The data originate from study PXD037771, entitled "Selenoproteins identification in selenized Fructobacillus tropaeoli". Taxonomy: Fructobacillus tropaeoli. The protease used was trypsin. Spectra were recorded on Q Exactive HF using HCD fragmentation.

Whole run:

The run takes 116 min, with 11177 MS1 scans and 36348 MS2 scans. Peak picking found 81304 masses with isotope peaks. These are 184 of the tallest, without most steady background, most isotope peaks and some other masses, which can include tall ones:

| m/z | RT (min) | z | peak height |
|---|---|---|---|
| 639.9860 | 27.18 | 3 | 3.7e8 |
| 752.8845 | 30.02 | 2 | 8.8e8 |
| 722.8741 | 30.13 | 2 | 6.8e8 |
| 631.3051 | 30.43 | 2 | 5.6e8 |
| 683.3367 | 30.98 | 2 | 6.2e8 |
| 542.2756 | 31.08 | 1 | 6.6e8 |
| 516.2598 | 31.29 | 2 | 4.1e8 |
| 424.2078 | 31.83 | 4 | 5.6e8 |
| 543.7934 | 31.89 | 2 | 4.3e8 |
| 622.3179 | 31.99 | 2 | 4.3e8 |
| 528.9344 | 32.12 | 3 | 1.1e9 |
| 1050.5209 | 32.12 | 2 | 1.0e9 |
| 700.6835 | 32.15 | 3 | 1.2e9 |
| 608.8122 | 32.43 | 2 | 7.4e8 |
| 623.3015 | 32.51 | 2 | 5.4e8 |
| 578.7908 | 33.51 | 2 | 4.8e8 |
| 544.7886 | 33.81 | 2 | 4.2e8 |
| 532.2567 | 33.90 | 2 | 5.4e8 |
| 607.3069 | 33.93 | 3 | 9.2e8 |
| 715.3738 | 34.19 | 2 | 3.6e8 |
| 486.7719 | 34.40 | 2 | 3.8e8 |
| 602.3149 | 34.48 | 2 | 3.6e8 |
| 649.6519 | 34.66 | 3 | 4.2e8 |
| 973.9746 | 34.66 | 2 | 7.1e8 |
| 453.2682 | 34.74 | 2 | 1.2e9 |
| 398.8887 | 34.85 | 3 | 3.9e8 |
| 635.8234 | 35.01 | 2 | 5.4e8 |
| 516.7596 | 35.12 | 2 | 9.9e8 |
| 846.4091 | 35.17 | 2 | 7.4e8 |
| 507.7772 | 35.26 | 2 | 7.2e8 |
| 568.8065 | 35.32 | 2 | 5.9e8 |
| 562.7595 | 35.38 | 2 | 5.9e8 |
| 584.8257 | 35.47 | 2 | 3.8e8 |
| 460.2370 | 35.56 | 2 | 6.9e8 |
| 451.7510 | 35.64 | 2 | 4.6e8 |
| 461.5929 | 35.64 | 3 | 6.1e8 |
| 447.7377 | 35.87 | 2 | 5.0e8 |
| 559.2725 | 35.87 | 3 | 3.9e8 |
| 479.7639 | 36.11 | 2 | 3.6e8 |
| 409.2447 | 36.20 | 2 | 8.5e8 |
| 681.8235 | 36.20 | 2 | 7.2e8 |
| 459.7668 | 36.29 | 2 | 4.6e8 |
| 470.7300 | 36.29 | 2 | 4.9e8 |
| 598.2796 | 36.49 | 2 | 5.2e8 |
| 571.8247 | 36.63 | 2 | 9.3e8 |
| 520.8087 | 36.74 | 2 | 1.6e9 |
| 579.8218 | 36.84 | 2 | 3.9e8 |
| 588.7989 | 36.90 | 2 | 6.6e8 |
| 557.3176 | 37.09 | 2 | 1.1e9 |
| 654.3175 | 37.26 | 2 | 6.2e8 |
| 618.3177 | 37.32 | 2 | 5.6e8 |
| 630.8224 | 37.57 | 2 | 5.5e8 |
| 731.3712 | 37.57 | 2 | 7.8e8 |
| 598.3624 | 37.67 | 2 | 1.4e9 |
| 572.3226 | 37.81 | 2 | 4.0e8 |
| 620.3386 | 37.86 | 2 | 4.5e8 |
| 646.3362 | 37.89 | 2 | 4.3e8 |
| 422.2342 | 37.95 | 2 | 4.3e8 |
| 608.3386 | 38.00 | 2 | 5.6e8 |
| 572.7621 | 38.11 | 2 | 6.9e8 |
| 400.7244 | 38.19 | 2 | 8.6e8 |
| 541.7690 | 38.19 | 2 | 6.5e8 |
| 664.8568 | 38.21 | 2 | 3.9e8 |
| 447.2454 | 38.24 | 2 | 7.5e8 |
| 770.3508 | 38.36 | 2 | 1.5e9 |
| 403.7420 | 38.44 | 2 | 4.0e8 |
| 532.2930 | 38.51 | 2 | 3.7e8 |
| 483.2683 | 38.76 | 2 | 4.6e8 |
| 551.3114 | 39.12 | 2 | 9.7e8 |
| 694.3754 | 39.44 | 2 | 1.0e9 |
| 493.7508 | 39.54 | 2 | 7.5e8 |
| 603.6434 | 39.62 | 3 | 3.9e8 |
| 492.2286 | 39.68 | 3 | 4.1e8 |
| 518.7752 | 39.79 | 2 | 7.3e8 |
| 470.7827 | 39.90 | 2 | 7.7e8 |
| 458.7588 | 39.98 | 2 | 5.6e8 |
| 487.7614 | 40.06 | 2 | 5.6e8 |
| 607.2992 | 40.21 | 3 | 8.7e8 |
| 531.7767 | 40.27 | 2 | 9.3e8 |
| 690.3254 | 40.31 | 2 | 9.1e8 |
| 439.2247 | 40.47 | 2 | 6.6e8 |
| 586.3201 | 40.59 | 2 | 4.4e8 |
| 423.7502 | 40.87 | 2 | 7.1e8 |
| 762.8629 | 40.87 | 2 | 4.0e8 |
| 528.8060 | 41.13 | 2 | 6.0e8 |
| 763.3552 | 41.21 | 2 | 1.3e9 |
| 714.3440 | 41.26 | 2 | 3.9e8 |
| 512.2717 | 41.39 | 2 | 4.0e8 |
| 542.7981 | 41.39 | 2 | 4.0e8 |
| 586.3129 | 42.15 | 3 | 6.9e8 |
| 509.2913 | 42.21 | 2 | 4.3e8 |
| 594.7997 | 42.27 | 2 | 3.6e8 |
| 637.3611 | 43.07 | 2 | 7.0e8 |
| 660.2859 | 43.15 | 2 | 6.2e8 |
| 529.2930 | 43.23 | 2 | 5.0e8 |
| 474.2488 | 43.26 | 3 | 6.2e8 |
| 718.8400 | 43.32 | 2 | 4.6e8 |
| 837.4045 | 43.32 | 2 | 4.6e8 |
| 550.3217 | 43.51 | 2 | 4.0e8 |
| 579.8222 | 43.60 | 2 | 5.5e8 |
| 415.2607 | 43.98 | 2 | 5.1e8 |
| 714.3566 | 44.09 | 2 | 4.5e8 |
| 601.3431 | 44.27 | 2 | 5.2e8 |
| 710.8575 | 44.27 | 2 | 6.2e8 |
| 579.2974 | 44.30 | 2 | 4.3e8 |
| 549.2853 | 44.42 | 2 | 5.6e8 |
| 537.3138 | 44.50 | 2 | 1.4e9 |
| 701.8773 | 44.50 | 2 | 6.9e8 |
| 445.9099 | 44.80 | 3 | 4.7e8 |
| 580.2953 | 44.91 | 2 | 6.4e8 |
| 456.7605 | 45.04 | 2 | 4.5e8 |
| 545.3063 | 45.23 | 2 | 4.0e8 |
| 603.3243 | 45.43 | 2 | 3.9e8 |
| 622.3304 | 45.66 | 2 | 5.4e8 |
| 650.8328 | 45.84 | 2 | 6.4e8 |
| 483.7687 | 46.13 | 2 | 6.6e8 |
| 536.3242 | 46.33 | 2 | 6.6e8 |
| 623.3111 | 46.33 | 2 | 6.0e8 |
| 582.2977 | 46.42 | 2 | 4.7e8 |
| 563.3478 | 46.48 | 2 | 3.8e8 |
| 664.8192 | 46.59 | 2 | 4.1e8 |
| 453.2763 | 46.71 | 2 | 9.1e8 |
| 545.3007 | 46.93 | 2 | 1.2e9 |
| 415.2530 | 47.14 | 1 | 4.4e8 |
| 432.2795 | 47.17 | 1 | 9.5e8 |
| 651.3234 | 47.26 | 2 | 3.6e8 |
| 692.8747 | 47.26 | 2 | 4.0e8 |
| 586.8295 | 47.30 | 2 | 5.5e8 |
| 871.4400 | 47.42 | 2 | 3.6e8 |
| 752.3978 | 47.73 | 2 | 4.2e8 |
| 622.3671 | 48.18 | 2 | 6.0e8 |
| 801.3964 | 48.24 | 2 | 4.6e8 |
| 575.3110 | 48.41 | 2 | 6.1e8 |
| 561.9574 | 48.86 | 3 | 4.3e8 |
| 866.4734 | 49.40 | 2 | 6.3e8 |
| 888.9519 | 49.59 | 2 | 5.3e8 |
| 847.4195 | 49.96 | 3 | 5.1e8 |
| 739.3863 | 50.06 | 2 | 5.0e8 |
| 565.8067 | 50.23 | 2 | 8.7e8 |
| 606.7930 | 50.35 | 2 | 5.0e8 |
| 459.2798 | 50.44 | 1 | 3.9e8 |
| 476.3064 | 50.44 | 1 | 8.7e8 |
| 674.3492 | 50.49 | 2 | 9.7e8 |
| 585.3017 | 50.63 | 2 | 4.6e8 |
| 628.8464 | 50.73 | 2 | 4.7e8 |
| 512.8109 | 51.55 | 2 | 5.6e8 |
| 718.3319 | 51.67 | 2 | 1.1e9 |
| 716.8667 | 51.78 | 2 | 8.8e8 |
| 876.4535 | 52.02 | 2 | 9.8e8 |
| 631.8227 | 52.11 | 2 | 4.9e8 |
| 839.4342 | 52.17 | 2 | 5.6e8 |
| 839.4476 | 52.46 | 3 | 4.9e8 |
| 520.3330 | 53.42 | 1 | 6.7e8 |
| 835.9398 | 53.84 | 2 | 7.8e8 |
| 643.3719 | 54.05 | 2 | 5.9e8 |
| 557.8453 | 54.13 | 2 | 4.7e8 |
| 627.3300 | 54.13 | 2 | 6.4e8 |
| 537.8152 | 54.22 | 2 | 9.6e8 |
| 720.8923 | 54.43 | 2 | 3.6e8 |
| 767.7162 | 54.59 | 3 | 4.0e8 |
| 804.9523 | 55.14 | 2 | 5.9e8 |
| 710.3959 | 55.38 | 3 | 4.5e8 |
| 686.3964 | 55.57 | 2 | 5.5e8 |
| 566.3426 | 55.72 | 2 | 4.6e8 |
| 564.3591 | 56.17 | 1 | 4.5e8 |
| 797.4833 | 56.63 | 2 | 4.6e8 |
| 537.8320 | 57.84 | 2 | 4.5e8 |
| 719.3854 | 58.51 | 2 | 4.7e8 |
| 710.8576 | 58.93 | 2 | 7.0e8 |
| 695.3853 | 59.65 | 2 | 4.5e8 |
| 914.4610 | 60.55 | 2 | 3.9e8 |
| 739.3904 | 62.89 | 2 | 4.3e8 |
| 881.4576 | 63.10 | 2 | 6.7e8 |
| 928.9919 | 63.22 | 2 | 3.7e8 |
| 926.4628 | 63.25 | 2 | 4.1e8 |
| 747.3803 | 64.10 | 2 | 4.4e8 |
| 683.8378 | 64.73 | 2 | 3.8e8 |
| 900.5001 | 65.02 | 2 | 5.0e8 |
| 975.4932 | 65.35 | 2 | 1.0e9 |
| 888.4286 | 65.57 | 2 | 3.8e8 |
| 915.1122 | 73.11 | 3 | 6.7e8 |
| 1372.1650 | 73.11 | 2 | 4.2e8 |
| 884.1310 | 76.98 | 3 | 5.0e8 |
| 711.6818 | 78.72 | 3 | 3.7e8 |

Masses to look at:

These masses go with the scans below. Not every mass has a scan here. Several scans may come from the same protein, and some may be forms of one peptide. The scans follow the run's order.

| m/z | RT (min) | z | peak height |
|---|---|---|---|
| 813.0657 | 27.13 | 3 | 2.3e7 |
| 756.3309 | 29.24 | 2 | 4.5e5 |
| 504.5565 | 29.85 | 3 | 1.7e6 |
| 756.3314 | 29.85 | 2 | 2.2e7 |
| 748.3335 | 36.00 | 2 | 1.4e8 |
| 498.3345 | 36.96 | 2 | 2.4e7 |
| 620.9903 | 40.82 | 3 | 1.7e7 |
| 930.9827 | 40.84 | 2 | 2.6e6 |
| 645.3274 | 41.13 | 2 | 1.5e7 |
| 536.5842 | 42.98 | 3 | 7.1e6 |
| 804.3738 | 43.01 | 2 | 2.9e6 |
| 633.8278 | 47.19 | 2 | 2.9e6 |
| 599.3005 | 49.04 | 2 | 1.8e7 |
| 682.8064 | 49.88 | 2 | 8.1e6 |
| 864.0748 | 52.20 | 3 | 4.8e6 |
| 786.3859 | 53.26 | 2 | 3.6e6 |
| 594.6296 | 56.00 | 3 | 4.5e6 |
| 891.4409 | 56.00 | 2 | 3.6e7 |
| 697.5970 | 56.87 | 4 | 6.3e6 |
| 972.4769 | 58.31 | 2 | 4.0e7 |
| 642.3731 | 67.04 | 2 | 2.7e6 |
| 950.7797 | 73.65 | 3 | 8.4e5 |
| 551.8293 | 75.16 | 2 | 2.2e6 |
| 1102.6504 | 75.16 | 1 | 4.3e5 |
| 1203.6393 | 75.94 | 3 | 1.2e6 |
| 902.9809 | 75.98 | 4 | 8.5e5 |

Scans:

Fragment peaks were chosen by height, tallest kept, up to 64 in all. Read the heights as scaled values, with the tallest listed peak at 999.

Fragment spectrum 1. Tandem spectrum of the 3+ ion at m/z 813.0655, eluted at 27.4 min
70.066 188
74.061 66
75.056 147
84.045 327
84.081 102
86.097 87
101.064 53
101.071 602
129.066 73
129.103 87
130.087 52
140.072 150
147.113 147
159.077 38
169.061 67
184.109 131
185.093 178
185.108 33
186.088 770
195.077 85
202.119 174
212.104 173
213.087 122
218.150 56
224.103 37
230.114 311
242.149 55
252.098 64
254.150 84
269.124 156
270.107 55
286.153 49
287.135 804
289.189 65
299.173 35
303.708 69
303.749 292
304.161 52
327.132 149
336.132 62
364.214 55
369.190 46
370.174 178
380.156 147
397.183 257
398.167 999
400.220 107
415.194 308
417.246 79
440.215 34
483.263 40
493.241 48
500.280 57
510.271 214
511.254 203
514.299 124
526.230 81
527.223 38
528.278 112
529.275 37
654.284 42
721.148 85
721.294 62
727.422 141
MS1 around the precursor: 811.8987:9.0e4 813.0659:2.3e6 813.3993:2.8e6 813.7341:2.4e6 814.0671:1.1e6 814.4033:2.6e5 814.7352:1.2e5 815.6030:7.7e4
Assignment: no peptide assigned

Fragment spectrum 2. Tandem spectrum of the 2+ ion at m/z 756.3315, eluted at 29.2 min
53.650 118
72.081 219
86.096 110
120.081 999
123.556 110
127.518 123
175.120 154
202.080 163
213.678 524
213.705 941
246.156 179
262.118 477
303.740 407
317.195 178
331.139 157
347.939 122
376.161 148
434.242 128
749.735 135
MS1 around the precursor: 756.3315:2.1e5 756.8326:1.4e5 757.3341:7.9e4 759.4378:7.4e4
Assignment: GGFNSVDGGQM(+15.99)EAAR
Match probability: 90%
Source protein: Glutamine-binding protein/glutamine transport system permease (FTRO_0060550, A0A3F3HFX7)
Marked peaks: 175.120: y1 | 246.156: y2 | 317.195: y3 | 262.118: b3 | 376.161: b4 | 202.080: int NS | 72.081: immonium V | 120.081: immonium F

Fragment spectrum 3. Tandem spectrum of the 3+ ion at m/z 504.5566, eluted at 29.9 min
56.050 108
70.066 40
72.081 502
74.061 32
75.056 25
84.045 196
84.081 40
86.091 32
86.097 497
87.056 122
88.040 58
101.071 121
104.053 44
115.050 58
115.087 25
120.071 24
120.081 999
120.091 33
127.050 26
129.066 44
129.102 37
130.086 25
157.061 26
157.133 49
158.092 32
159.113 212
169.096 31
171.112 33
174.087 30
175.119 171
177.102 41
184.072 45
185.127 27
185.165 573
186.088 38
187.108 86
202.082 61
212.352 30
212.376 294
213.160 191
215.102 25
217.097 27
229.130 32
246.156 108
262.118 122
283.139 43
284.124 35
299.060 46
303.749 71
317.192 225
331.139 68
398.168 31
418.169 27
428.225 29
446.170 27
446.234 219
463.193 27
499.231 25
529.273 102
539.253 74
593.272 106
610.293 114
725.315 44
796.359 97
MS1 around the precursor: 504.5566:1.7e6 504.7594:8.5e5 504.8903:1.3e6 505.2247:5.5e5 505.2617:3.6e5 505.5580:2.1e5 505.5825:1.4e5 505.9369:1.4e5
Same neutral mass as scan 2, at another charge. Shared peaks include that scan's b3, y1, y2 and y3.
Assignment: GGFNSVDGGQM(+15.99)EAAR
Match probability: 99%
Source protein: Glutamine-binding protein/glutamine transport system permease (FTRO_0060550, A0A3F3HFX7)
Marked peaks: 175.119: y1 | 246.156: y2 | 317.192: y3 | 446.234: y4 | 593.272: y5 | 115.050: b2 | 262.118: b3 | 463.193: b5 | 158.092: y1-NH3 | 229.130: y2-NH3 | 428.225: y4-H2O | 529.273: y5-CH4SO | 446.170: b5-NH3 | 87.056: a2 | 159.113: int SV-CO | 169.096: int SV-H2O | 174.087: int NS-CO | 184.072: int NS-H2O | 186.088: int GQ | 187.108: int SV | 202.082: int NS | 215.102: int VD | 72.081: immonium V | 84.045: immonium E-H2O | 88.040: immonium D | 101.071: immonium Q | 104.053: immonium M | 120.081: immonium F
Further peaks fit a co-eluting peptide: LVADAGGSYR (2+), giving 213.160: b2 | 539.253: y5 | 610.293: y6 | 725.315: y7 | 796.359: y8

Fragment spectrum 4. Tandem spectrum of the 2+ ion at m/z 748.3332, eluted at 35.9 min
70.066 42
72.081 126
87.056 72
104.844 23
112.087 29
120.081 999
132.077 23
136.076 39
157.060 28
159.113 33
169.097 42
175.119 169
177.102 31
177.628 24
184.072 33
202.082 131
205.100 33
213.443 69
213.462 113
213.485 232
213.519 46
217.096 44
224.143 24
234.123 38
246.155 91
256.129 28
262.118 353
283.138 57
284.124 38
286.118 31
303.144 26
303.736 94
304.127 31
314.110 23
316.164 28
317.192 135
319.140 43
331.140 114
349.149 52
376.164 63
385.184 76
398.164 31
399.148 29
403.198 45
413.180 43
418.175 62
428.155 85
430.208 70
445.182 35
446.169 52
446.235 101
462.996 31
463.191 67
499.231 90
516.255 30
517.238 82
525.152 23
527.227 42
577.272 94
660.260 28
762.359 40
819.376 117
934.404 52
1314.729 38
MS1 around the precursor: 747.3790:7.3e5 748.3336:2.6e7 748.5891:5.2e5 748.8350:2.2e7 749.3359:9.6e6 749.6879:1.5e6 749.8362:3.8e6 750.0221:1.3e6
Against scan 3, this peptide measures about 16.00 Da lighter. The peaks in common include scan 3's b3, b5, y1, y2, y3 and y4. Shifted by that mass: that scan's y5 to 577.272.
Assignment: GGFNSVDGGQMEAAR
Match probability: 99%
Source protein: Glutamine-binding protein/glutamine transport system permease (FTRO_0060550, A0A3F3HFX7)
Marked peaks: 175.119: y1 | 246.155: y2 | 317.192: y3 | 446.235: y4 | 577.272: y5 | 762.359: y7 | 819.376: y8 | 934.404: y9 | 517.238: y10²⁺ | 262.118: b3 | 376.164: b4 | 463.191: b5 | 445.182: b5-H2O | 446.169: b5-NH3 | 660.260: b7-NH3 | 87.056: a2 | 234.123: a3 | 184.072: int NS-H2O | 202.082: int NS | 319.140: int GFN | 331.140: int FNS-H2O | 349.149: int FNS | 72.081: immonium V | 112.087: immonium R-NH3 | 120.081: immonium F

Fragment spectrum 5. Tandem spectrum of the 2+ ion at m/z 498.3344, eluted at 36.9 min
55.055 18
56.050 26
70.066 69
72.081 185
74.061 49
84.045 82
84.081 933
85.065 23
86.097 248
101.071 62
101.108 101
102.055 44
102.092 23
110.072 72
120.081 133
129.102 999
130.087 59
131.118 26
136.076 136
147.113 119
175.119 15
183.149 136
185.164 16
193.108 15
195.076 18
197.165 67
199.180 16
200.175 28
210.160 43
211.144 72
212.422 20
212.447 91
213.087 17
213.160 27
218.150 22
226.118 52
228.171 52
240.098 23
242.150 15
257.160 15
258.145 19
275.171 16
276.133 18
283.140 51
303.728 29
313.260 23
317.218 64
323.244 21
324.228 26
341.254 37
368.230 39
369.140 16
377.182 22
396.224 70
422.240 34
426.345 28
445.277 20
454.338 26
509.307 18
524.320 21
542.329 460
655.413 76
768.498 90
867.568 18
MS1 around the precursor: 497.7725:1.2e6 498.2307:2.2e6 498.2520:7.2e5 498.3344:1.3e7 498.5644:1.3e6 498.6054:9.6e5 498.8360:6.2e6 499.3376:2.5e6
Assignment: KVIIPQGLK
Match probability: 99%
Source protein: Glutamine-binding protein/glutamine transport system permease (FTRO_0060550, A0A3F3HFX7)
Marked peaks: 147.113: y1 | 317.218: y3 | 445.277: y4 | 542.329: y5 | 655.413: y6 | 768.498: y7 | 867.568: y8 | 228.171: b2 | 341.254: b3 | 454.338: b4 | 129.102: y1-H2O | 130.087: y1-NH3 | 210.160: b2-H2O | 211.144: b2-NH3 | 323.244: b3-H2O | 324.228: b3-NH3 | 101.108: a1 | 200.175: a2 | 313.260: a3 | 426.345: a4 | 283.140: int PQG | 396.224: int IPQG | 70.066: immonium P | 72.081: immonium V | 84.045: immonium Q-NH3 | 84.081: immonium K-NH3 | 86.097: immonium L/I | 101.071: immonium Q

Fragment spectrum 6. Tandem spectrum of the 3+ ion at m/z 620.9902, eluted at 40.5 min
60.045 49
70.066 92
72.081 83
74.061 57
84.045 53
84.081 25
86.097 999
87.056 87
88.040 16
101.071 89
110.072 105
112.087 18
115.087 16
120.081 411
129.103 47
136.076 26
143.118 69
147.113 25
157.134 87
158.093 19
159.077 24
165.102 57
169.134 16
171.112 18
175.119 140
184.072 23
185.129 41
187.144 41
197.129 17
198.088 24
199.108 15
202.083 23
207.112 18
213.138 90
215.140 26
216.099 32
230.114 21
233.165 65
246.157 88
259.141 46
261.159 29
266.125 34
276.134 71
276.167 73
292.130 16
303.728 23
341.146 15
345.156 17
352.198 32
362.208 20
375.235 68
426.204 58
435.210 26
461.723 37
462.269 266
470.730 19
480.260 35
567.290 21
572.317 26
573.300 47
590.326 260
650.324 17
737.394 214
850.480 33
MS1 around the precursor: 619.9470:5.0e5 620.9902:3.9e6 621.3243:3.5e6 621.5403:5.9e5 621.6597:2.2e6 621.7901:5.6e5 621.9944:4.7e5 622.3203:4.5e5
Assignment: LTHQSTNSAALFQSVTR
Match probability: 99%
Source protein: Acetolactate synthase large subunit or other thiamine pyrophosphate-requiring enzyme (IlvB) (R53137_KAKDMLNK_00049, A0ABM9MLC6)
Marked peaks: 175.119: y1 | 276.167: y2 | 375.235: y3 | 462.269: y4 | 590.326: y5 | 737.394: y6 | 850.480: y7 | 215.140: b2 | 352.198: b3 | 480.260: b4 | 567.290: b5 | 435.210: b8²⁺ | 470.730: b9²⁺ | 158.093: y1-NH3 | 259.141: y2-NH3 | 572.317: y5-H2O | 573.300: y5-NH3 | 197.129: b2-H2O | 650.324: b6-H2O | 426.204: b8-H2O²⁺ | 461.723: b9-H2O²⁺ | 187.144: a2 | 157.134: int AL-CO | 159.077: int SA | 184.072: int NS-H2O | 185.129: int AL | 198.088: int QS-H2O | 202.083: int NS | 216.099: int QS | 230.114: int SAA | 233.165: int LF-CO | 261.159: int LF | 266.125: int HQ | 276.134: int FQ | 60.045: immonium S | 72.081: immonium V | 74.061: immonium T | 84.045: immonium Q-NH3 | 86.097: immonium L/I | 87.056: immonium N | 101.071: immonium Q | 110.072: immonium H | 112.087: immonium R-NH3 | 120.081: immonium F

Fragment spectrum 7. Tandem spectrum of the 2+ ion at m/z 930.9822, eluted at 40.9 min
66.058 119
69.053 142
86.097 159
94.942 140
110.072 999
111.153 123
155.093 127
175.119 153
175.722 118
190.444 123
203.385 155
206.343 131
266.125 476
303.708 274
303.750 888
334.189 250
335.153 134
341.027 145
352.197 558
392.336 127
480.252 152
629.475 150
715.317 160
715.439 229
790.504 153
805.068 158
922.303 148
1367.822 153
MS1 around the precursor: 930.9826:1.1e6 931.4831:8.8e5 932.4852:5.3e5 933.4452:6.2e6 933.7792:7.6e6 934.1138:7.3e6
Same neutral mass as scan 6, at another charge and at about the same time. Recurring here: scan 6's b3, b4 and y1.
Assignment: LTHQSTNSAALFQSVTR
Match probability: 60%
Close rivals: another sequence or form (40%)
Source protein: Acetolactate synthase large subunit or other thiamine pyrophosphate-requiring enzyme (IlvB) (R53137_KAKDMLNK_00049, A0ABM9MLC6), if the peptide is right
Marked peaks: 175.119: y1 | 352.197: b3 | 480.252: b4 | 334.189: b3-H2O | 86.097: immonium L/I | 110.072: immonium H

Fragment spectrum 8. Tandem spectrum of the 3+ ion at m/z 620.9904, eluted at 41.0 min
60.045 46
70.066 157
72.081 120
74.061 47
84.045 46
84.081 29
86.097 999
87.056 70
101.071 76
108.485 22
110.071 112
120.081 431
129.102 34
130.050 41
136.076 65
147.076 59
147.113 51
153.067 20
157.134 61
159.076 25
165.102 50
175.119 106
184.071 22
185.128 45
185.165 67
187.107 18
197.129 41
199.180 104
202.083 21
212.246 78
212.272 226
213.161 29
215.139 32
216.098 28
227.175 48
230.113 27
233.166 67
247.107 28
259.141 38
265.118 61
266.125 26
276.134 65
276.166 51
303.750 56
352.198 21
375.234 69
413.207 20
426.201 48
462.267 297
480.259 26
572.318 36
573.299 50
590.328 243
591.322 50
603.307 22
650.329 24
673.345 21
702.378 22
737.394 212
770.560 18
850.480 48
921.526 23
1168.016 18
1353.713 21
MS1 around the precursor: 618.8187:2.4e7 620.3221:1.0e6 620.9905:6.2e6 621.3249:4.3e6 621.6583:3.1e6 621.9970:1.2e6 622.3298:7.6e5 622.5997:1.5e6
Same precursor as scan 6 and at about the same time. The peaks in common include scan 6's b4, y1, y2, y3, y4, y5, y6 and y7.
Assignment: LTHQSTNSAALFQSVTR
Match probability: 99%
Source protein: Acetolactate synthase large subunit or other thiamine pyrophosphate-requiring enzyme (IlvB) (R53137_KAKDMLNK_00049, A0ABM9MLC6)
Marked peaks: 175.119: y1 | 276.166: y2 | 375.234: y3 | 462.267: y4 | 590.328: y5 | 737.394: y6 | 850.480: y7 | 921.526: y8 | 215.139: b2 | 352.198: b3 | 480.259: b4 | 259.141: y2-NH3 | 572.318: y5-H2O | 573.299: y5-NH3 | 197.129: b2-H2O | 650.329: b6-H2O | 426.201: b8-H2O²⁺ | 157.134: int AL-CO | 159.076: int SA | 184.071: int NS-H2O | 185.128: int AL | 187.107: int SV | 202.083: int NS | 216.098: int QS | 230.113: int SAA | 266.125: int HQ | 276.134: int FQ | 60.045: immonium S | 72.081: immonium V | 74.061: immonium T | 84.045: immonium Q-NH3 | 86.097: immonium L/I | 87.056: immonium N | 101.071: immonium Q | 110.071: immonium H | 120.081: immonium F

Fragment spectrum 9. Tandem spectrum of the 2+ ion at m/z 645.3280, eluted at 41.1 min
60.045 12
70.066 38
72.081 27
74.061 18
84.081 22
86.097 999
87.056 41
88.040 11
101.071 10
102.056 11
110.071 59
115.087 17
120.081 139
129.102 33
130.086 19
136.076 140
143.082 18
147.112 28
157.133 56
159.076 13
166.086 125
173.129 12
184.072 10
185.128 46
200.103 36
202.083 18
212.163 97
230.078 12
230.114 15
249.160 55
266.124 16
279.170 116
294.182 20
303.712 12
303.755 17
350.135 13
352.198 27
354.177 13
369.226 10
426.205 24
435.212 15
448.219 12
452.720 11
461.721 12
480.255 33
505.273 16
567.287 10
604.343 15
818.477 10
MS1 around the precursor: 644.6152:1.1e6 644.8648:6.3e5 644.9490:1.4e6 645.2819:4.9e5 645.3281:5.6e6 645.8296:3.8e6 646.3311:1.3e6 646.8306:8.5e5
Relative to scan 6, the neutral mass is about 571.31 Da lighter. Recurring here: that scan's b3, b4, b5 and b8²⁺. Moved by the same mass: that scan's y6 to 166.086 (y1 here), y7 to 279.170 (y2 here).
Assignment: LTHQSTNSAALF
Match probability: 99%
Source protein: Acetolactate synthase large subunit or other thiamine pyrophosphate-requiring enzyme (IlvB) (R53137_KAKDMLNK_00049, A0ABM9MLC6)
Marked peaks: 166.086: y1 | 279.170: y2 | 352.198: b3 | 480.255: b4 | 567.287: b5 | 435.212: b8²⁺ | 426.205: b8-H2O²⁺ | 461.721: b9-H2O²⁺ | 115.087: int AA-CO | 143.082: int AA | 157.133: int AL-CO | 159.076: int SA | 184.072: int NS-H2O | 185.128: int AL | 202.083: int NS | 230.114: int SAA | 266.124: int HQ | 60.045: immonium S | 74.061: immonium T | 86.097: immonium L/I | 87.056: immonium N | 101.071: immonium Q | 110.071: immonium H | 120.081: immonium F

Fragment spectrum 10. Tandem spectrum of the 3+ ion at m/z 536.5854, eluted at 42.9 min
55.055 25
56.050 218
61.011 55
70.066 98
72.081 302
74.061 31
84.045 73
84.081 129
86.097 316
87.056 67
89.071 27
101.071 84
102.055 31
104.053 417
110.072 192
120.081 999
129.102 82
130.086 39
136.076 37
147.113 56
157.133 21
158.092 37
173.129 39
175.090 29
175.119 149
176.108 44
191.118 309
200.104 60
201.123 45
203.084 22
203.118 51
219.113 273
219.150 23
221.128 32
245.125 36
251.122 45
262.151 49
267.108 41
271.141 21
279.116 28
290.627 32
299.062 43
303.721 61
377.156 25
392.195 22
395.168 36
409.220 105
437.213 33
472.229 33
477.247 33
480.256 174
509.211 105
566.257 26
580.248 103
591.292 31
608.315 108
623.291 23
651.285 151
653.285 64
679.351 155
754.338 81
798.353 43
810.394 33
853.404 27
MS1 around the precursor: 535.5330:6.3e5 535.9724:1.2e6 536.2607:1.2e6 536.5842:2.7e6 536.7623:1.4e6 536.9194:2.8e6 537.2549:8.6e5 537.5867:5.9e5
Assignment: HEQNAAFMAQAFSR
Match probability: 99%
Source protein: Acetolactate synthase large subunit or other thiamine pyrophosphate-requiring enzyme (IlvB) (R53137_KAKDMLNK_00049, A0ABM9MLC6)
Marked peaks: 175.119: y1 | 262.151: y2 | 409.220: y3 | 480.256: y4 | 608.315: y5 | 679.351: y6 | 810.394: y7 | 267.108: b2 | 395.168: b3 | 509.211: b4 | 580.248: b5 | 290.627: b5²⁺ | 651.285: b6 | 798.353: b7 | 158.092: y1-NH3 | 245.125: y2-NH3 | 392.195: y3-NH3 | 591.292: y5-NH3 | 377.156: b3-H2O | 623.291: a6 | 175.090: int MA-CO | 191.118: int AF-CO | 200.104: int AQ | 203.084: int MA | 219.113: int AF | 251.122: int FM-CO | 271.141: int AQA | 279.116: int FM | 84.045: immonium E-H2O | 87.056: immonium N | 101.071: immonium Q | 102.055: immonium E | 104.053: immonium M | 110.072: immonium H | 120.081: immonium F

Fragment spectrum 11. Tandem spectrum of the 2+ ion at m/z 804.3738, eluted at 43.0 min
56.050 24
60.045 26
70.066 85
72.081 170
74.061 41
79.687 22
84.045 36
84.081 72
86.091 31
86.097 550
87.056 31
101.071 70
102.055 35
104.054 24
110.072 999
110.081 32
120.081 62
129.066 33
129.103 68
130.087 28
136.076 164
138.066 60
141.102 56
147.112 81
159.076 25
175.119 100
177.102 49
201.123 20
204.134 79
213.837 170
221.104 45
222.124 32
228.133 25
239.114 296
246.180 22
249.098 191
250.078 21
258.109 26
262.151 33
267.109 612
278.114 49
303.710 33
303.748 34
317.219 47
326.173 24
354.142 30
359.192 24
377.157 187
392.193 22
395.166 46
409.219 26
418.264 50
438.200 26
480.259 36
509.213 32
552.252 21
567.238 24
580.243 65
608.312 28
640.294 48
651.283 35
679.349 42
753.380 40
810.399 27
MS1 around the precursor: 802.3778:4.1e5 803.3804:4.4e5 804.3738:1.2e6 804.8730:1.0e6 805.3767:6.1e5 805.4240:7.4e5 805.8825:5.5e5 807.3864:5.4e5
The same neutral mass as scan 10, at another charge and at about the same time. The peaks in common include scan 10's b6, y1, y2, y3, y4, y5, y6 and y7.
Assignment: HEQNAAFMAQAFSR
Match probability: 99%
Source protein: Acetolactate synthase large subunit or other thiamine pyrophosphate-requiring enzyme (IlvB) (R53137_KAKDMLNK_00049, A0ABM9MLC6)
Marked peaks: 175.119: y1 | 262.151: y2 | 409.219: y3 | 480.259: y4 | 608.312: y5 | 679.349: y6 | 810.399: y7 | 267.109: b2 | 395.166: b3 | 509.213: b4 | 580.243: b5 | 651.283: b6 | 392.193: y3-NH3 | 249.098: b2-H2O | 377.157: b3-H2O | 239.114: a2 | 552.252: a5 | 258.109: int EQ | 60.045: immonium S | 84.045: immonium E-H2O | 87.056: immonium N | 101.071: immonium Q | 102.055: immonium E | 104.054: immonium M | 110.072: immonium H | 120.081: immonium F

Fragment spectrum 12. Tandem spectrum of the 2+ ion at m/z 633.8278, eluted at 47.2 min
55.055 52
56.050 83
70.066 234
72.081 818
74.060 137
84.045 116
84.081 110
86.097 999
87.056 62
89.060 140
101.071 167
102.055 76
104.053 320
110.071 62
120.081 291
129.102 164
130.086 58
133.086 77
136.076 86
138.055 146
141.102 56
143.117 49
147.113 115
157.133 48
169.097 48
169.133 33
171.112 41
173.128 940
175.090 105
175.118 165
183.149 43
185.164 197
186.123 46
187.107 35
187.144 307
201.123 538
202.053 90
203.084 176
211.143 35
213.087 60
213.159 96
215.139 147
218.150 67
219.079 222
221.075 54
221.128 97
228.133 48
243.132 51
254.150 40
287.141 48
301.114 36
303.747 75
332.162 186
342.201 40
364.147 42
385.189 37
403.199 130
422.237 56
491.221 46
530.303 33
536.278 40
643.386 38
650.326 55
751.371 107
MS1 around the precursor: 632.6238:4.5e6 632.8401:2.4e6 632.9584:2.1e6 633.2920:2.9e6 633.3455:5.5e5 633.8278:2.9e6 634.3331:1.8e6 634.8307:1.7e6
Assignment: SIMAITNNGFAK
Match probability: 99%
Source protein: Ribosomal protein L7AE (rpl, A0A3F3GYE4)
Marked peaks: 147.113: y1 | 218.150: y2 | 422.237: y4 | 536.278: y5 | 650.326: y6 | 751.371: y7 | 201.123: b2 | 332.162: b3 | 403.199: b4 | 129.102: y1-H2O | 130.086: y1-NH3 | 385.189: b4-H2O | 173.128: a2 | 175.090: int MA-CO | 187.144: int IT-CO | 203.084: int MA | 215.139: int IT | 74.060: immonium T | 84.081: immonium K-NH3 | 86.097: immonium L/I | 87.056: immonium N | 104.053: immonium M | 120.081: immonium F

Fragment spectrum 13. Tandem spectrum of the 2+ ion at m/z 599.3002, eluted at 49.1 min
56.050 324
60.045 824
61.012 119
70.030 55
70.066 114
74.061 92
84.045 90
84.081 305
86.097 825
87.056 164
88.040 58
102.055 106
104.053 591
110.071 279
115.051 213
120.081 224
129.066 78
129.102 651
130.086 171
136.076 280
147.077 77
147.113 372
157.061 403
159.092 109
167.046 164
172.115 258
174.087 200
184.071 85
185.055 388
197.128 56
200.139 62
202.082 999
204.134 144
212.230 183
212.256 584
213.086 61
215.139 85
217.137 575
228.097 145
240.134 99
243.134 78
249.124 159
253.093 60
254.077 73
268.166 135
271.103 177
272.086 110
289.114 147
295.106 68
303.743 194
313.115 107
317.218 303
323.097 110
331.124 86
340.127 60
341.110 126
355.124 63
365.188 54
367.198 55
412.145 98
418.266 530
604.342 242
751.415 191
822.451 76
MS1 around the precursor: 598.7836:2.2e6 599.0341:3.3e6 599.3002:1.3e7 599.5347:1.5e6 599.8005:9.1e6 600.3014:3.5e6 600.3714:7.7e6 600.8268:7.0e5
Assignment: SNSSAFWTGLK
Match probability: 99%
Source protein: Glutamine-binding protein/glutamine transport system permease (FTRO_0060550, A0A3F3HFX7)
Marked peaks: 147.113: y1 | 317.218: y3 | 418.266: y4 | 604.342: y5 | 751.415: y6 | 822.451: y7 | 202.082: b2 | 289.114: b3 | 129.102: y1-H2O | 130.086: y1-NH3 | 184.071: b2-H2O | 185.055: b2-NH3 | 271.103: b3-H2O | 272.086: b3-NH3 | 60.045: a1 | 174.087: a2 | 74.061: immonium T | 84.081: immonium K-NH3 | 86.097: immonium L/I | 87.056: immonium N | 120.081: immonium F | 159.092: immonium W

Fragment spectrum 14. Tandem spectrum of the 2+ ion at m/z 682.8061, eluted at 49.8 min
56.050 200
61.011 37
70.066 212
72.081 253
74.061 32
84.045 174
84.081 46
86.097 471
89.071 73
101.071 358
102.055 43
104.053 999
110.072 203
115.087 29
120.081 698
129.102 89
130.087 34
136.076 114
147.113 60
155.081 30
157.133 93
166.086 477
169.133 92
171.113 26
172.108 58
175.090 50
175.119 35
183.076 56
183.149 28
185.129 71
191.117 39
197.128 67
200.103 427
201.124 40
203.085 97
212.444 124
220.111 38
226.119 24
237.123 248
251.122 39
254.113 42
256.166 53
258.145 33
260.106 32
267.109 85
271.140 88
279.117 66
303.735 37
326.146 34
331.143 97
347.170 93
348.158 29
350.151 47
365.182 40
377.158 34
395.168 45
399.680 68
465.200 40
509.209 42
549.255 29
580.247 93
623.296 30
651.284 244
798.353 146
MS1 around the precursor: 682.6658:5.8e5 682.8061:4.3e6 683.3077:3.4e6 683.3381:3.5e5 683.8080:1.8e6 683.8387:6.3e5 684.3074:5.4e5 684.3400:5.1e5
Compared with scan 11, the neutral mass is about 243.14 Da lighter. The peaks in common include that scan's b2, b3, b4, b5 and b6. Shifted by that mass: scan 11's y3 to 166.086 (y1 here), y4 to 237.123 (y2 here), y5 to 365.182 (y3 here).
Assignment: HEQNAAFMAQAF
Match probability: 99%
Source protein: Acetolactate synthase large subunit or other thiamine pyrophosphate-requiring enzyme (IlvB) (R53137_KAKDMLNK_00049, A0ABM9MLC6)
Marked peaks: 166.086: y1 | 237.123: y2 | 365.182: y3 | 267.109: b2 | 395.168: b3 | 509.209: b4 | 580.247: b5 | 651.284: b6 | 326.146: b6²⁺ | 798.353: b7 | 399.680: b7²⁺ | 465.200: b8²⁺ | 347.170: y3-H2O | 348.158: y3-NH3 | 377.158: b3-H2O | 172.108: int AQ-CO | 175.090: int MA-CO | 200.103: int AQ | 203.085: int MA | 251.122: int FM-CO | 271.140: int AQA | 279.117: int FM | 331.143: int MAQ | 350.151: int AFM | 84.045: immonium E-H2O | 101.071: immonium Q | 102.055: immonium E | 104.053: immonium M | 110.072: immonium H | 120.081: immonium F

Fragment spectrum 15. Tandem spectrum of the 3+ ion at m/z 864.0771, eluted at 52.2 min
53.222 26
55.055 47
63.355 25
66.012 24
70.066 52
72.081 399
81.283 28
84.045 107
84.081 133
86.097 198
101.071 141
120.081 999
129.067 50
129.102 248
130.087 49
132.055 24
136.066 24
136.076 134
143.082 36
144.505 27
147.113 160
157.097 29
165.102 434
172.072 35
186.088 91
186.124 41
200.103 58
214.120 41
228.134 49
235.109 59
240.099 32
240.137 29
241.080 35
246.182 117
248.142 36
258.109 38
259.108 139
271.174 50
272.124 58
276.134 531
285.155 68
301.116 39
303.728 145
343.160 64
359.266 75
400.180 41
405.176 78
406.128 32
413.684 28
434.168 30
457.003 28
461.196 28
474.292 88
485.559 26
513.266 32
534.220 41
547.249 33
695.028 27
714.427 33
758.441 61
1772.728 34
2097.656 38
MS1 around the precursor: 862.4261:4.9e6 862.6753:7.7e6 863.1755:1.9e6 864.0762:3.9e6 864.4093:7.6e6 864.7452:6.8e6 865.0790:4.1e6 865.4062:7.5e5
Assignment: FQEEM(+15.99)KYDGQAAGVDFGNIDIVK
Match probability: 90%
Source protein: a variant or close relative of Acetolactate synthase large subunit or other thiamine pyrophosphate-requiring enzyme (IlvB) (R53137_KAKDMLNK_00049, A0ABM9MLC6)
Marked peaks: 147.113: y1 | 246.182: y2 | 359.266: y3 | 474.292: y4 | 758.441: y7 | 276.134: b2 | 405.176: b3 | 534.220: b4 | 129.102: y1-H2O | 130.087: y1-NH3 | 259.108: b2-NH3 | 248.142: a2 | 129.067: int AG | 143.082: int AA | 157.097: int GV | 172.072: int GN | 186.088: int GQ | 200.103: int QA | 228.134: int NI | 240.099: int QE-H2O | 258.109: int QE | 272.124: int GVD | 285.155: int GNI | 301.116: int DGQ | 343.160: int NID | 400.180: int GNID | 406.128: int EEM(+15.99) | 434.168: int DFGN | 72.081: immonium V | 84.045: immonium E-H2O | 84.081: immonium K-NH3 | 86.097: immonium L/I | 101.071: immonium Q | 120.081: immonium F | 136.076: immonium Y

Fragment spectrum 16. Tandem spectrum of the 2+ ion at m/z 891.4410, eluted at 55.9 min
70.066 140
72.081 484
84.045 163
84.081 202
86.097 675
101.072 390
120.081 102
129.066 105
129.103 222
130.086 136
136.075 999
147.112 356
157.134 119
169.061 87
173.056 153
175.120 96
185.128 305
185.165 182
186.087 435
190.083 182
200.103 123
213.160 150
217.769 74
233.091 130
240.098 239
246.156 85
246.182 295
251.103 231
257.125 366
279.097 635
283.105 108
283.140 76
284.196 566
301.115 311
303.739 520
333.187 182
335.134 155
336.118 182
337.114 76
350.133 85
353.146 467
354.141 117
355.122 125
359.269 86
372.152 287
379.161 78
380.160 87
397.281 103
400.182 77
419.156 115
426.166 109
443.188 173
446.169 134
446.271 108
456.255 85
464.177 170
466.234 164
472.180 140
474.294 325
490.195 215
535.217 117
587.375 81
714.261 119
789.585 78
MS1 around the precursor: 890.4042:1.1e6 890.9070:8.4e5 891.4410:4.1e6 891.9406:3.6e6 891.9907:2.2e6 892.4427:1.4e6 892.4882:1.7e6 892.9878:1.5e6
Relative to scan 15, the neutral mass is about 808.34 Da lighter. Recurring here: scan 15's y1, y2, y3 and y4.
Assignment: YDGQAAGVDFGNIDIVK
Match probability: 99%
Source protein: a variant or close relative of Acetolactate synthase large subunit or other thiamine pyrophosphate-requiring enzyme (IlvB) (R53137_KAKDMLNK_00049, A0ABM9MLC6)
Marked peaks: 147.112: y1 | 246.182: y2 | 359.269: y3 | 474.294: y4 | 587.375: y5 | 279.097: b2 | 336.118: b3 | 464.177: b4 | 535.217: b5 | 129.103: y1-H2O | 130.086: y1-NH3 | 446.169: b4-H2O | 251.103: a2 | 200.103: int AAG | 257.125: int GQA | 301.115: int DGQ | 372.152: int DGQA | 400.182: int GNID | 72.081: immonium V | 84.045: immonium Q-NH3 | 84.081: immonium K-NH3 | 86.097: immonium L/I | 101.072: immonium Q | 120.081: immonium F | 136.075: immonium Y
Further peaks fit a co-eluting peptide: ALVIVDEGNQNALLSAR (2+), giving 175.120: y1 | 185.128: b2 | 246.156: y2 | 284.196: b3 | 333.187: y3 | 397.281: b4 | 446.271: y4

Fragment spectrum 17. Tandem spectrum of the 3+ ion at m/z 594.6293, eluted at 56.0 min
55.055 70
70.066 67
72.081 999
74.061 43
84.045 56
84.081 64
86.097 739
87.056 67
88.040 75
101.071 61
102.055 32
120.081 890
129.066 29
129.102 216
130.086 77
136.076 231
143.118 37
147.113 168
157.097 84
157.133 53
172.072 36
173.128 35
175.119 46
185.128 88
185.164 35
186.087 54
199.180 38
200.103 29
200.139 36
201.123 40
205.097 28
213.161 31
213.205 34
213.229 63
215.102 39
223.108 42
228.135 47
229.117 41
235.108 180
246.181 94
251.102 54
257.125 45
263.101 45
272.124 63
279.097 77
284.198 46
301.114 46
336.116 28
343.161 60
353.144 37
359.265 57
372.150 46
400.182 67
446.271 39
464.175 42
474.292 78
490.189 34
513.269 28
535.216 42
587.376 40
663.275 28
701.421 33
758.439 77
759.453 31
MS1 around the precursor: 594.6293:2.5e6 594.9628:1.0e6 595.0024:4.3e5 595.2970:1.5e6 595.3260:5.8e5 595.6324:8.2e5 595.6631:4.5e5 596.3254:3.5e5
The same neutral mass as scan 16, at another charge and at about the same time. Shared peaks include scan 16's b3, b4, b5, y1, y2, y3, y4 and y5.
Assignment: YDGQAAGVDFGNIDIVK
Match probability: 99%
Source protein: a variant or close relative of Acetolactate synthase large subunit or other thiamine pyrophosphate-requiring enzyme (IlvB) (R53137_KAKDMLNK_00049, A0ABM9MLC6)
Marked peaks: 147.113: y1 | 74.061: y1²⁺ | 246.181: y2 | 359.265: y3 | 474.292: y4 | 587.376: y5 | 701.421: y6 | 758.439: y7 | 279.097: b2 | 336.116: b3 | 464.175: b4 | 535.216: b5 | 663.275: b7 | 129.102: y1-H2O | 130.086: y1-NH3 | 251.102: a2 | 129.066: int AG | 157.097: int GV | 172.072: int GN | 185.164: int IV-CO | 186.087: int GQ | 200.103: int QA | 200.139: int NI-CO | 201.123: int ID-CO | 205.097: int FG | 213.161: int IV | 215.102: int VD | 228.135: int NI | 229.117: int ID | 235.108: int DF-CO | 257.125: int GQA | 263.101: int DF | 272.124: int GVD | 301.114: int DGQ | 343.161: int NID | 372.150: int DGQA | 400.182: int GNID | 72.081: immonium V | 84.045: immonium Q-NH3 | 84.081: immonium K-NH3 | 86.097: immonium L/I | 87.056: immonium N | 88.040: immonium D | 101.071: immonium Q | 120.081: immonium F | 136.076: immonium Y

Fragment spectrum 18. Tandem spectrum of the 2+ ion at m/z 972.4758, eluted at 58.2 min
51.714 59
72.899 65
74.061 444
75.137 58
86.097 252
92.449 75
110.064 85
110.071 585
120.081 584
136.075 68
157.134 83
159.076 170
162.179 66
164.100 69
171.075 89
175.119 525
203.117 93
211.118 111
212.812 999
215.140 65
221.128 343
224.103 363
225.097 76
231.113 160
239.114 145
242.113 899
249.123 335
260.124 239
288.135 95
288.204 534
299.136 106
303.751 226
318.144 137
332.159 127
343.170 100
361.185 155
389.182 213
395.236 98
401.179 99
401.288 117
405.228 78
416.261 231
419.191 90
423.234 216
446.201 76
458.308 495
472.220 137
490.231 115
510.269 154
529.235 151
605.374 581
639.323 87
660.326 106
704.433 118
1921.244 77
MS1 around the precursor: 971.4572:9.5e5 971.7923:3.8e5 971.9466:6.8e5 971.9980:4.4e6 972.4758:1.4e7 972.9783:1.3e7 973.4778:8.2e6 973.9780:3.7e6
Assignment: ASTFTGSASDNNSVFGILR
Match probability: 90%
Source protein: Glutamine-binding protein/glutamine transport system permease (FTRO_0060550, A0A3F3HFX7)
Marked peaks: 175.119: y1 | 288.204: y2 | 401.288: y3 | 458.308: y4 | 605.374: y5 | 159.076: b2 | 260.124: b3 | 242.113: b3-H2O | 389.182: b4-H2O | 490.231: b5-H2O | 221.128: int TF-CO | 231.113: int TF-H2O | 249.123: int TF | 74.061: immonium T | 86.097: immonium L/I | 120.081: immonium F

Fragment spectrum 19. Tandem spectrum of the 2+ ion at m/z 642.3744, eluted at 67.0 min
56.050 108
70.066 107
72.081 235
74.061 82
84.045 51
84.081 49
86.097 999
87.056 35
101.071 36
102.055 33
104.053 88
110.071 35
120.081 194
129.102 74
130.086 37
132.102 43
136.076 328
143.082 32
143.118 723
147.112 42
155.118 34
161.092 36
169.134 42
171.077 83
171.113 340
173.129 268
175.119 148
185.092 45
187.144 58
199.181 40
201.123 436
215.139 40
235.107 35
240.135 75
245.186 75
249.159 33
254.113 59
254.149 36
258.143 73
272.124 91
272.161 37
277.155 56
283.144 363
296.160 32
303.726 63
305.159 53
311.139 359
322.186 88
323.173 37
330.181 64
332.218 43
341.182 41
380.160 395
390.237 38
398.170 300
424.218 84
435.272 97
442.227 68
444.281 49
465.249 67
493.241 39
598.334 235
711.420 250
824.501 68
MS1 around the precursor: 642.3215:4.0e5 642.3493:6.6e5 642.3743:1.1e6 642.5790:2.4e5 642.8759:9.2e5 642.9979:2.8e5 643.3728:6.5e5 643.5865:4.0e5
Assignment: GLSTTIIYIFR
Match probability: 99%
Source protein: Glutamine-binding protein/glutamine transport system permease (FTRO_0060550, A0A3F3HFX7)
Marked peaks: 175.119: y1 | 322.186: y2 | 435.272: y3 | 598.334: y4 | 711.420: y5 | 824.501: y6 | 171.113: b2 | 258.143: b3 | 305.159: y2-NH3 | 240.135: b3-H2O | 341.182: b4-H2O | 442.227: b5-H2O | 143.118: a2 | 173.129: int LS-CO | 187.144: int TI-CO | 201.123: int LS | 215.139: int TI | 249.159: int IY-CO | 277.155: int IY | 390.237: int IIY | 74.061: immonium T | 86.097: immonium L/I | 120.081: immonium F | 136.076: immonium Y

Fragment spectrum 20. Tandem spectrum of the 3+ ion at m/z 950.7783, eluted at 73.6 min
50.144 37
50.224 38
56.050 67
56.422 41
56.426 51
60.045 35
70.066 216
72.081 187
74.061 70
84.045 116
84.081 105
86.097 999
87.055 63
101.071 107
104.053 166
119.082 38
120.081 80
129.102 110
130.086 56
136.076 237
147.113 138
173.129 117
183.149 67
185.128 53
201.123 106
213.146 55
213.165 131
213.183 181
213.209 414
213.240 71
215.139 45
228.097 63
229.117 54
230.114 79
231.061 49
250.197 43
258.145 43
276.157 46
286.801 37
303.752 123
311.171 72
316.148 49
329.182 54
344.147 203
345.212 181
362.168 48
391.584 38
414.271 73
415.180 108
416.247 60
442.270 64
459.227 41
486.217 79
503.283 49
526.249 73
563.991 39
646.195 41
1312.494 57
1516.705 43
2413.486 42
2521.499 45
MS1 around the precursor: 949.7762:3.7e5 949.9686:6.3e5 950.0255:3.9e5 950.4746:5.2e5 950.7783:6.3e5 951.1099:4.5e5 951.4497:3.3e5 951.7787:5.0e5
Assignment: no reliable match

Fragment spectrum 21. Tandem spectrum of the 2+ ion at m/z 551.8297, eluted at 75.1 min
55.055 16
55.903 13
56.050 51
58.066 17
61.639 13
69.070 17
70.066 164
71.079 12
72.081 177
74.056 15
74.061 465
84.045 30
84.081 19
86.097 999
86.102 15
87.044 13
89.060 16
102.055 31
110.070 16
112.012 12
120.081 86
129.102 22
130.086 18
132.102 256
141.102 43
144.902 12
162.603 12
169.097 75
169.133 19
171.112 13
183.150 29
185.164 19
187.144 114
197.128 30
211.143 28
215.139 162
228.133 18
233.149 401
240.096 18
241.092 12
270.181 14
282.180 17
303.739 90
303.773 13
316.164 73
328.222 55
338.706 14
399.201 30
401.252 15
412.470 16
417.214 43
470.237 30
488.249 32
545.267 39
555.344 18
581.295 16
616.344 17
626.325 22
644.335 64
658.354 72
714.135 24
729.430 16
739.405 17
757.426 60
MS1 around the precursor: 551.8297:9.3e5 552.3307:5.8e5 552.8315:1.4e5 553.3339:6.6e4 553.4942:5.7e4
Assignment: IPAFTAGVLTL
Match probability: 99%
Source protein: Glutamine-binding protein/glutamine transport system permease (FTRO_0060550, A0A3F3HFX7)
Marked peaks: 132.102: y1 | 233.149: y2 | 211.143: b2 | 282.180: b3 | 658.354: b7 | 757.426: b8 | 215.139: y2-H2O | 328.222: y3-H2O | 555.344: y6-H2O | 739.405: b8-H2O | 183.150: a2 | 729.430: a8 | 141.102: int PA-CO | 169.097: int PA | 228.133: int AGV | 270.181: int GVL | 316.164: int PAF | 417.214: int PAFT | 488.249: int PAFTA | 545.267: int PAFTAG | 70.066: immonium P | 72.081: immonium V | 74.061: immonium T | 86.097: immonium L/I | 120.081: immonium F

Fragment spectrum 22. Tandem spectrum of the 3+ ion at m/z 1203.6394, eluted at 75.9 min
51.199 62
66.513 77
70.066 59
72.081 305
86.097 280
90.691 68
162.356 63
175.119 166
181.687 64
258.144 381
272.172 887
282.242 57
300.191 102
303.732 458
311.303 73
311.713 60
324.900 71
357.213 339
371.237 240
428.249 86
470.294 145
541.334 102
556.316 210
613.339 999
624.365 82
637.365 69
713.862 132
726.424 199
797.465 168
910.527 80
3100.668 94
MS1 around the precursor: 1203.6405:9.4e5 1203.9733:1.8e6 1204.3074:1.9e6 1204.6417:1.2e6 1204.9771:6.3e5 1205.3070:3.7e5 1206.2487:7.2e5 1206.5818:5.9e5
Assignment: TGVVIATSGPGVGNLVTGLMTANAESDSVLAIGGQVPR
Match probability: 90%
Source protein: Acetolactate synthase large subunit or other thiamine pyrophosphate-requiring enzyme (IlvB) (R53137_KAKDMLNK_00049, A0ABM9MLC6)
Marked peaks: 175.119: y1 | 272.172: y2 | 371.237: y3 | 556.316: y5 | 613.339: y6 | 726.424: y7 | 797.465: y8 | 258.144: b3 | 357.213: b4 | 470.294: b5 | 541.334: b6 | 624.365: b7-H2O | 300.191: int SVL | 428.249: int NLVT | 70.066: immonium P | 72.081: immonium V | 86.097: immonium L/I

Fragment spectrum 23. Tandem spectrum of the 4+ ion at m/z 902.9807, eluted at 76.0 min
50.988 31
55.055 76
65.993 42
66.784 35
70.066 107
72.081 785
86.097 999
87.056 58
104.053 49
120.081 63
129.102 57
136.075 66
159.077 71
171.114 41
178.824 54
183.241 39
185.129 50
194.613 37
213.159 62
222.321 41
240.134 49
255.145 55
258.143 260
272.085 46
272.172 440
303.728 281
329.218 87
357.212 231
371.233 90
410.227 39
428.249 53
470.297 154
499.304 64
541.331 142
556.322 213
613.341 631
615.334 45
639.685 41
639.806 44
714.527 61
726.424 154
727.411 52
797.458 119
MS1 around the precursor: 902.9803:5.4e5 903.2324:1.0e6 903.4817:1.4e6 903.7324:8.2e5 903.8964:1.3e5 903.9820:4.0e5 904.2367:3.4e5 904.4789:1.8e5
The same neutral mass as scan 22, at another charge and at about the same time. Recurring here: that scan's b4, b5, b6, y2, y5, y6, y7 and y8.
Assignment: TGVVIATSGPGVGNLVTGLMTANAESDSVLAIGGQVPR
Match probability: 90%
Source protein: Acetolactate synthase large subunit or other thiamine pyrophosphate-requiring enzyme (IlvB) (R53137_KAKDMLNK_00049, A0ABM9MLC6)
Marked peaks: 272.172: y2 | 499.304: y4 | 556.322: y5 | 613.341: y6 | 726.424: y7 | 797.458: y8 | 159.077: b2 | 258.143: b3 | 357.212: b4 | 470.297: b5 | 541.331: b6 | 255.145: y2-NH3 | 240.134: b3-H2O | 329.218: a4 | 171.114: int GL | 185.129: int IA | 213.159: int VI | 428.249: int NLVT | 70.066: immonium P | 72.081: immonium V | 86.097: immonium L/I | 87.056: immonium N | 104.053: immonium M

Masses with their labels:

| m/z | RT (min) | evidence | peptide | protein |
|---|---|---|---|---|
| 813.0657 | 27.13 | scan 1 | no label | - |
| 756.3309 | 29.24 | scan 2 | GGFNSVDGGQM(+15.99)EAAR | Glutamine-binding protein/glutamine transport system permease (A0A3F3HFX7) |
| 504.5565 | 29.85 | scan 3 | GGFNSVDGGQM(+15.99)EAAR | Glutamine-binding protein/glutamine transport system permease (A0A3F3HFX7) |
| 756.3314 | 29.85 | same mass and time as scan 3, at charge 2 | GGFNSVDGGQM(+15.99)EAAR | Glutamine-binding protein/glutamine transport system permease (A0A3F3HFX7) |
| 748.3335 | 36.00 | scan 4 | GGFNSVDGGQMEAAR | Glutamine-binding protein/glutamine transport system permease (A0A3F3HFX7) |
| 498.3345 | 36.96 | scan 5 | KVIIPQGLK | Glutamine-binding protein/glutamine transport system permease (A0A3F3HFX7) |
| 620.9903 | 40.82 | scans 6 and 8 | LTHQSTNSAALFQSVTR | Acetolactate synthase large subunit or other thiamine pyrophosphate-requiring enzyme (IlvB) (A0ABM9MLC6) |
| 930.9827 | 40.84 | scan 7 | LTHQSTNSAALFQSVTR (uncertain) | Acetolactate synthase large subunit or other thiamine pyrophosphate-requiring enzyme (IlvB) (A0ABM9MLC6), if the peptide is right |
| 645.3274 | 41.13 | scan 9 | LTHQSTNSAALF | Acetolactate synthase large subunit or other thiamine pyrophosphate-requiring enzyme (IlvB) (A0ABM9MLC6) |
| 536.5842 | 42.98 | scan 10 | HEQNAAFMAQAFSR | Acetolactate synthase large subunit or other thiamine pyrophosphate-requiring enzyme (IlvB) (A0ABM9MLC6) |
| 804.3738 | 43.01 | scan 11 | HEQNAAFMAQAFSR | Acetolactate synthase large subunit or other thiamine pyrophosphate-requiring enzyme (IlvB) (A0ABM9MLC6) |
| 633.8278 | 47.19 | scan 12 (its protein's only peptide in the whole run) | SIMAITNNGFAK | rpl (rests on one peptide) |
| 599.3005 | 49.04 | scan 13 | SNSSAFWTGLK | Glutamine-binding protein/glutamine transport system permease (A0A3F3HFX7) |
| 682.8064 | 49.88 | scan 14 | HEQNAAFMAQAF | Acetolactate synthase large subunit or other thiamine pyrophosphate-requiring enzyme (IlvB) (A0ABM9MLC6) |
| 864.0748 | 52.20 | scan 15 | FQEEM(+15.99)KYDGQAAGVDFGNIDIVK | a variant or close relative of Acetolactate synthase large subunit or other thiamine pyrophosphate-requiring enzyme (IlvB) (A0ABM9MLC6) |
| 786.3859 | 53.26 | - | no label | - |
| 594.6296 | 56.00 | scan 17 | YDGQAAGVDFGNIDIVK | a variant or close relative of Acetolactate synthase large subunit or other thiamine pyrophosphate-requiring enzyme (IlvB) (A0ABM9MLC6) |
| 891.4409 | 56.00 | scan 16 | YDGQAAGVDFGNIDIVK | a variant or close relative of Acetolactate synthase large subunit or other thiamine pyrophosphate-requiring enzyme (IlvB) (A0ABM9MLC6) |
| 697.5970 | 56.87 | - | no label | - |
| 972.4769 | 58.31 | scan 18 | ASTFTGSASDNNSVFGILR | Glutamine-binding protein/glutamine transport system permease (A0A3F3HFX7) |
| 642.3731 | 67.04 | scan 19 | GLSTTIIYIFR | Glutamine-binding protein/glutamine transport system permease (A0A3F3HFX7) |
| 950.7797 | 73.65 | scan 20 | no label | - |
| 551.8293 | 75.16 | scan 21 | IPAFTAGVLTL | Glutamine-binding protein/glutamine transport system permease (A0A3F3HFX7) |
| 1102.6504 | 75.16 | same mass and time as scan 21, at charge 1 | IPAFTAGVLTL | Glutamine-binding protein/glutamine transport system permease (A0A3F3HFX7) |
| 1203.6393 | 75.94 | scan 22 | TGVVIATSGPGVGNLVTGLMTANAESDSVLAIGGQVPR | Acetolactate synthase large subunit or other thiamine pyrophosphate-requiring enzyme (IlvB) (A0ABM9MLC6) |
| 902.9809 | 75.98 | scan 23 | TGVVIATSGPGVGNLVTGLMTANAESDSVLAIGGQVPR | Acetolactate synthase large subunit or other thiamine pyrophosphate-requiring enzyme (IlvB) (A0ABM9MLC6) |

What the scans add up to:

- Scans 2, 3, 4, 5, 13, 18, 19 and 21: 6 peptides of Glutamine-binding protein/glutamine transport system permease (FTRO_0060550, A0A3F3HFX7). These scans cover residues 256-285, 318-328, 351-361, 375-389 and 401-409 of its 482 residues.
- Scans 6, 8, 9, 10, 11, 14, 15, 16, 17, 22 and 23: 7 peptides of Acetolactate synthase large subunit or other thiamine pyrophosphate-requiring enzyme (IlvB) (R53137_KAKDMLNK_00049, A0ABM9MLC6) or of its close relatives. Scan 7 may belong here too.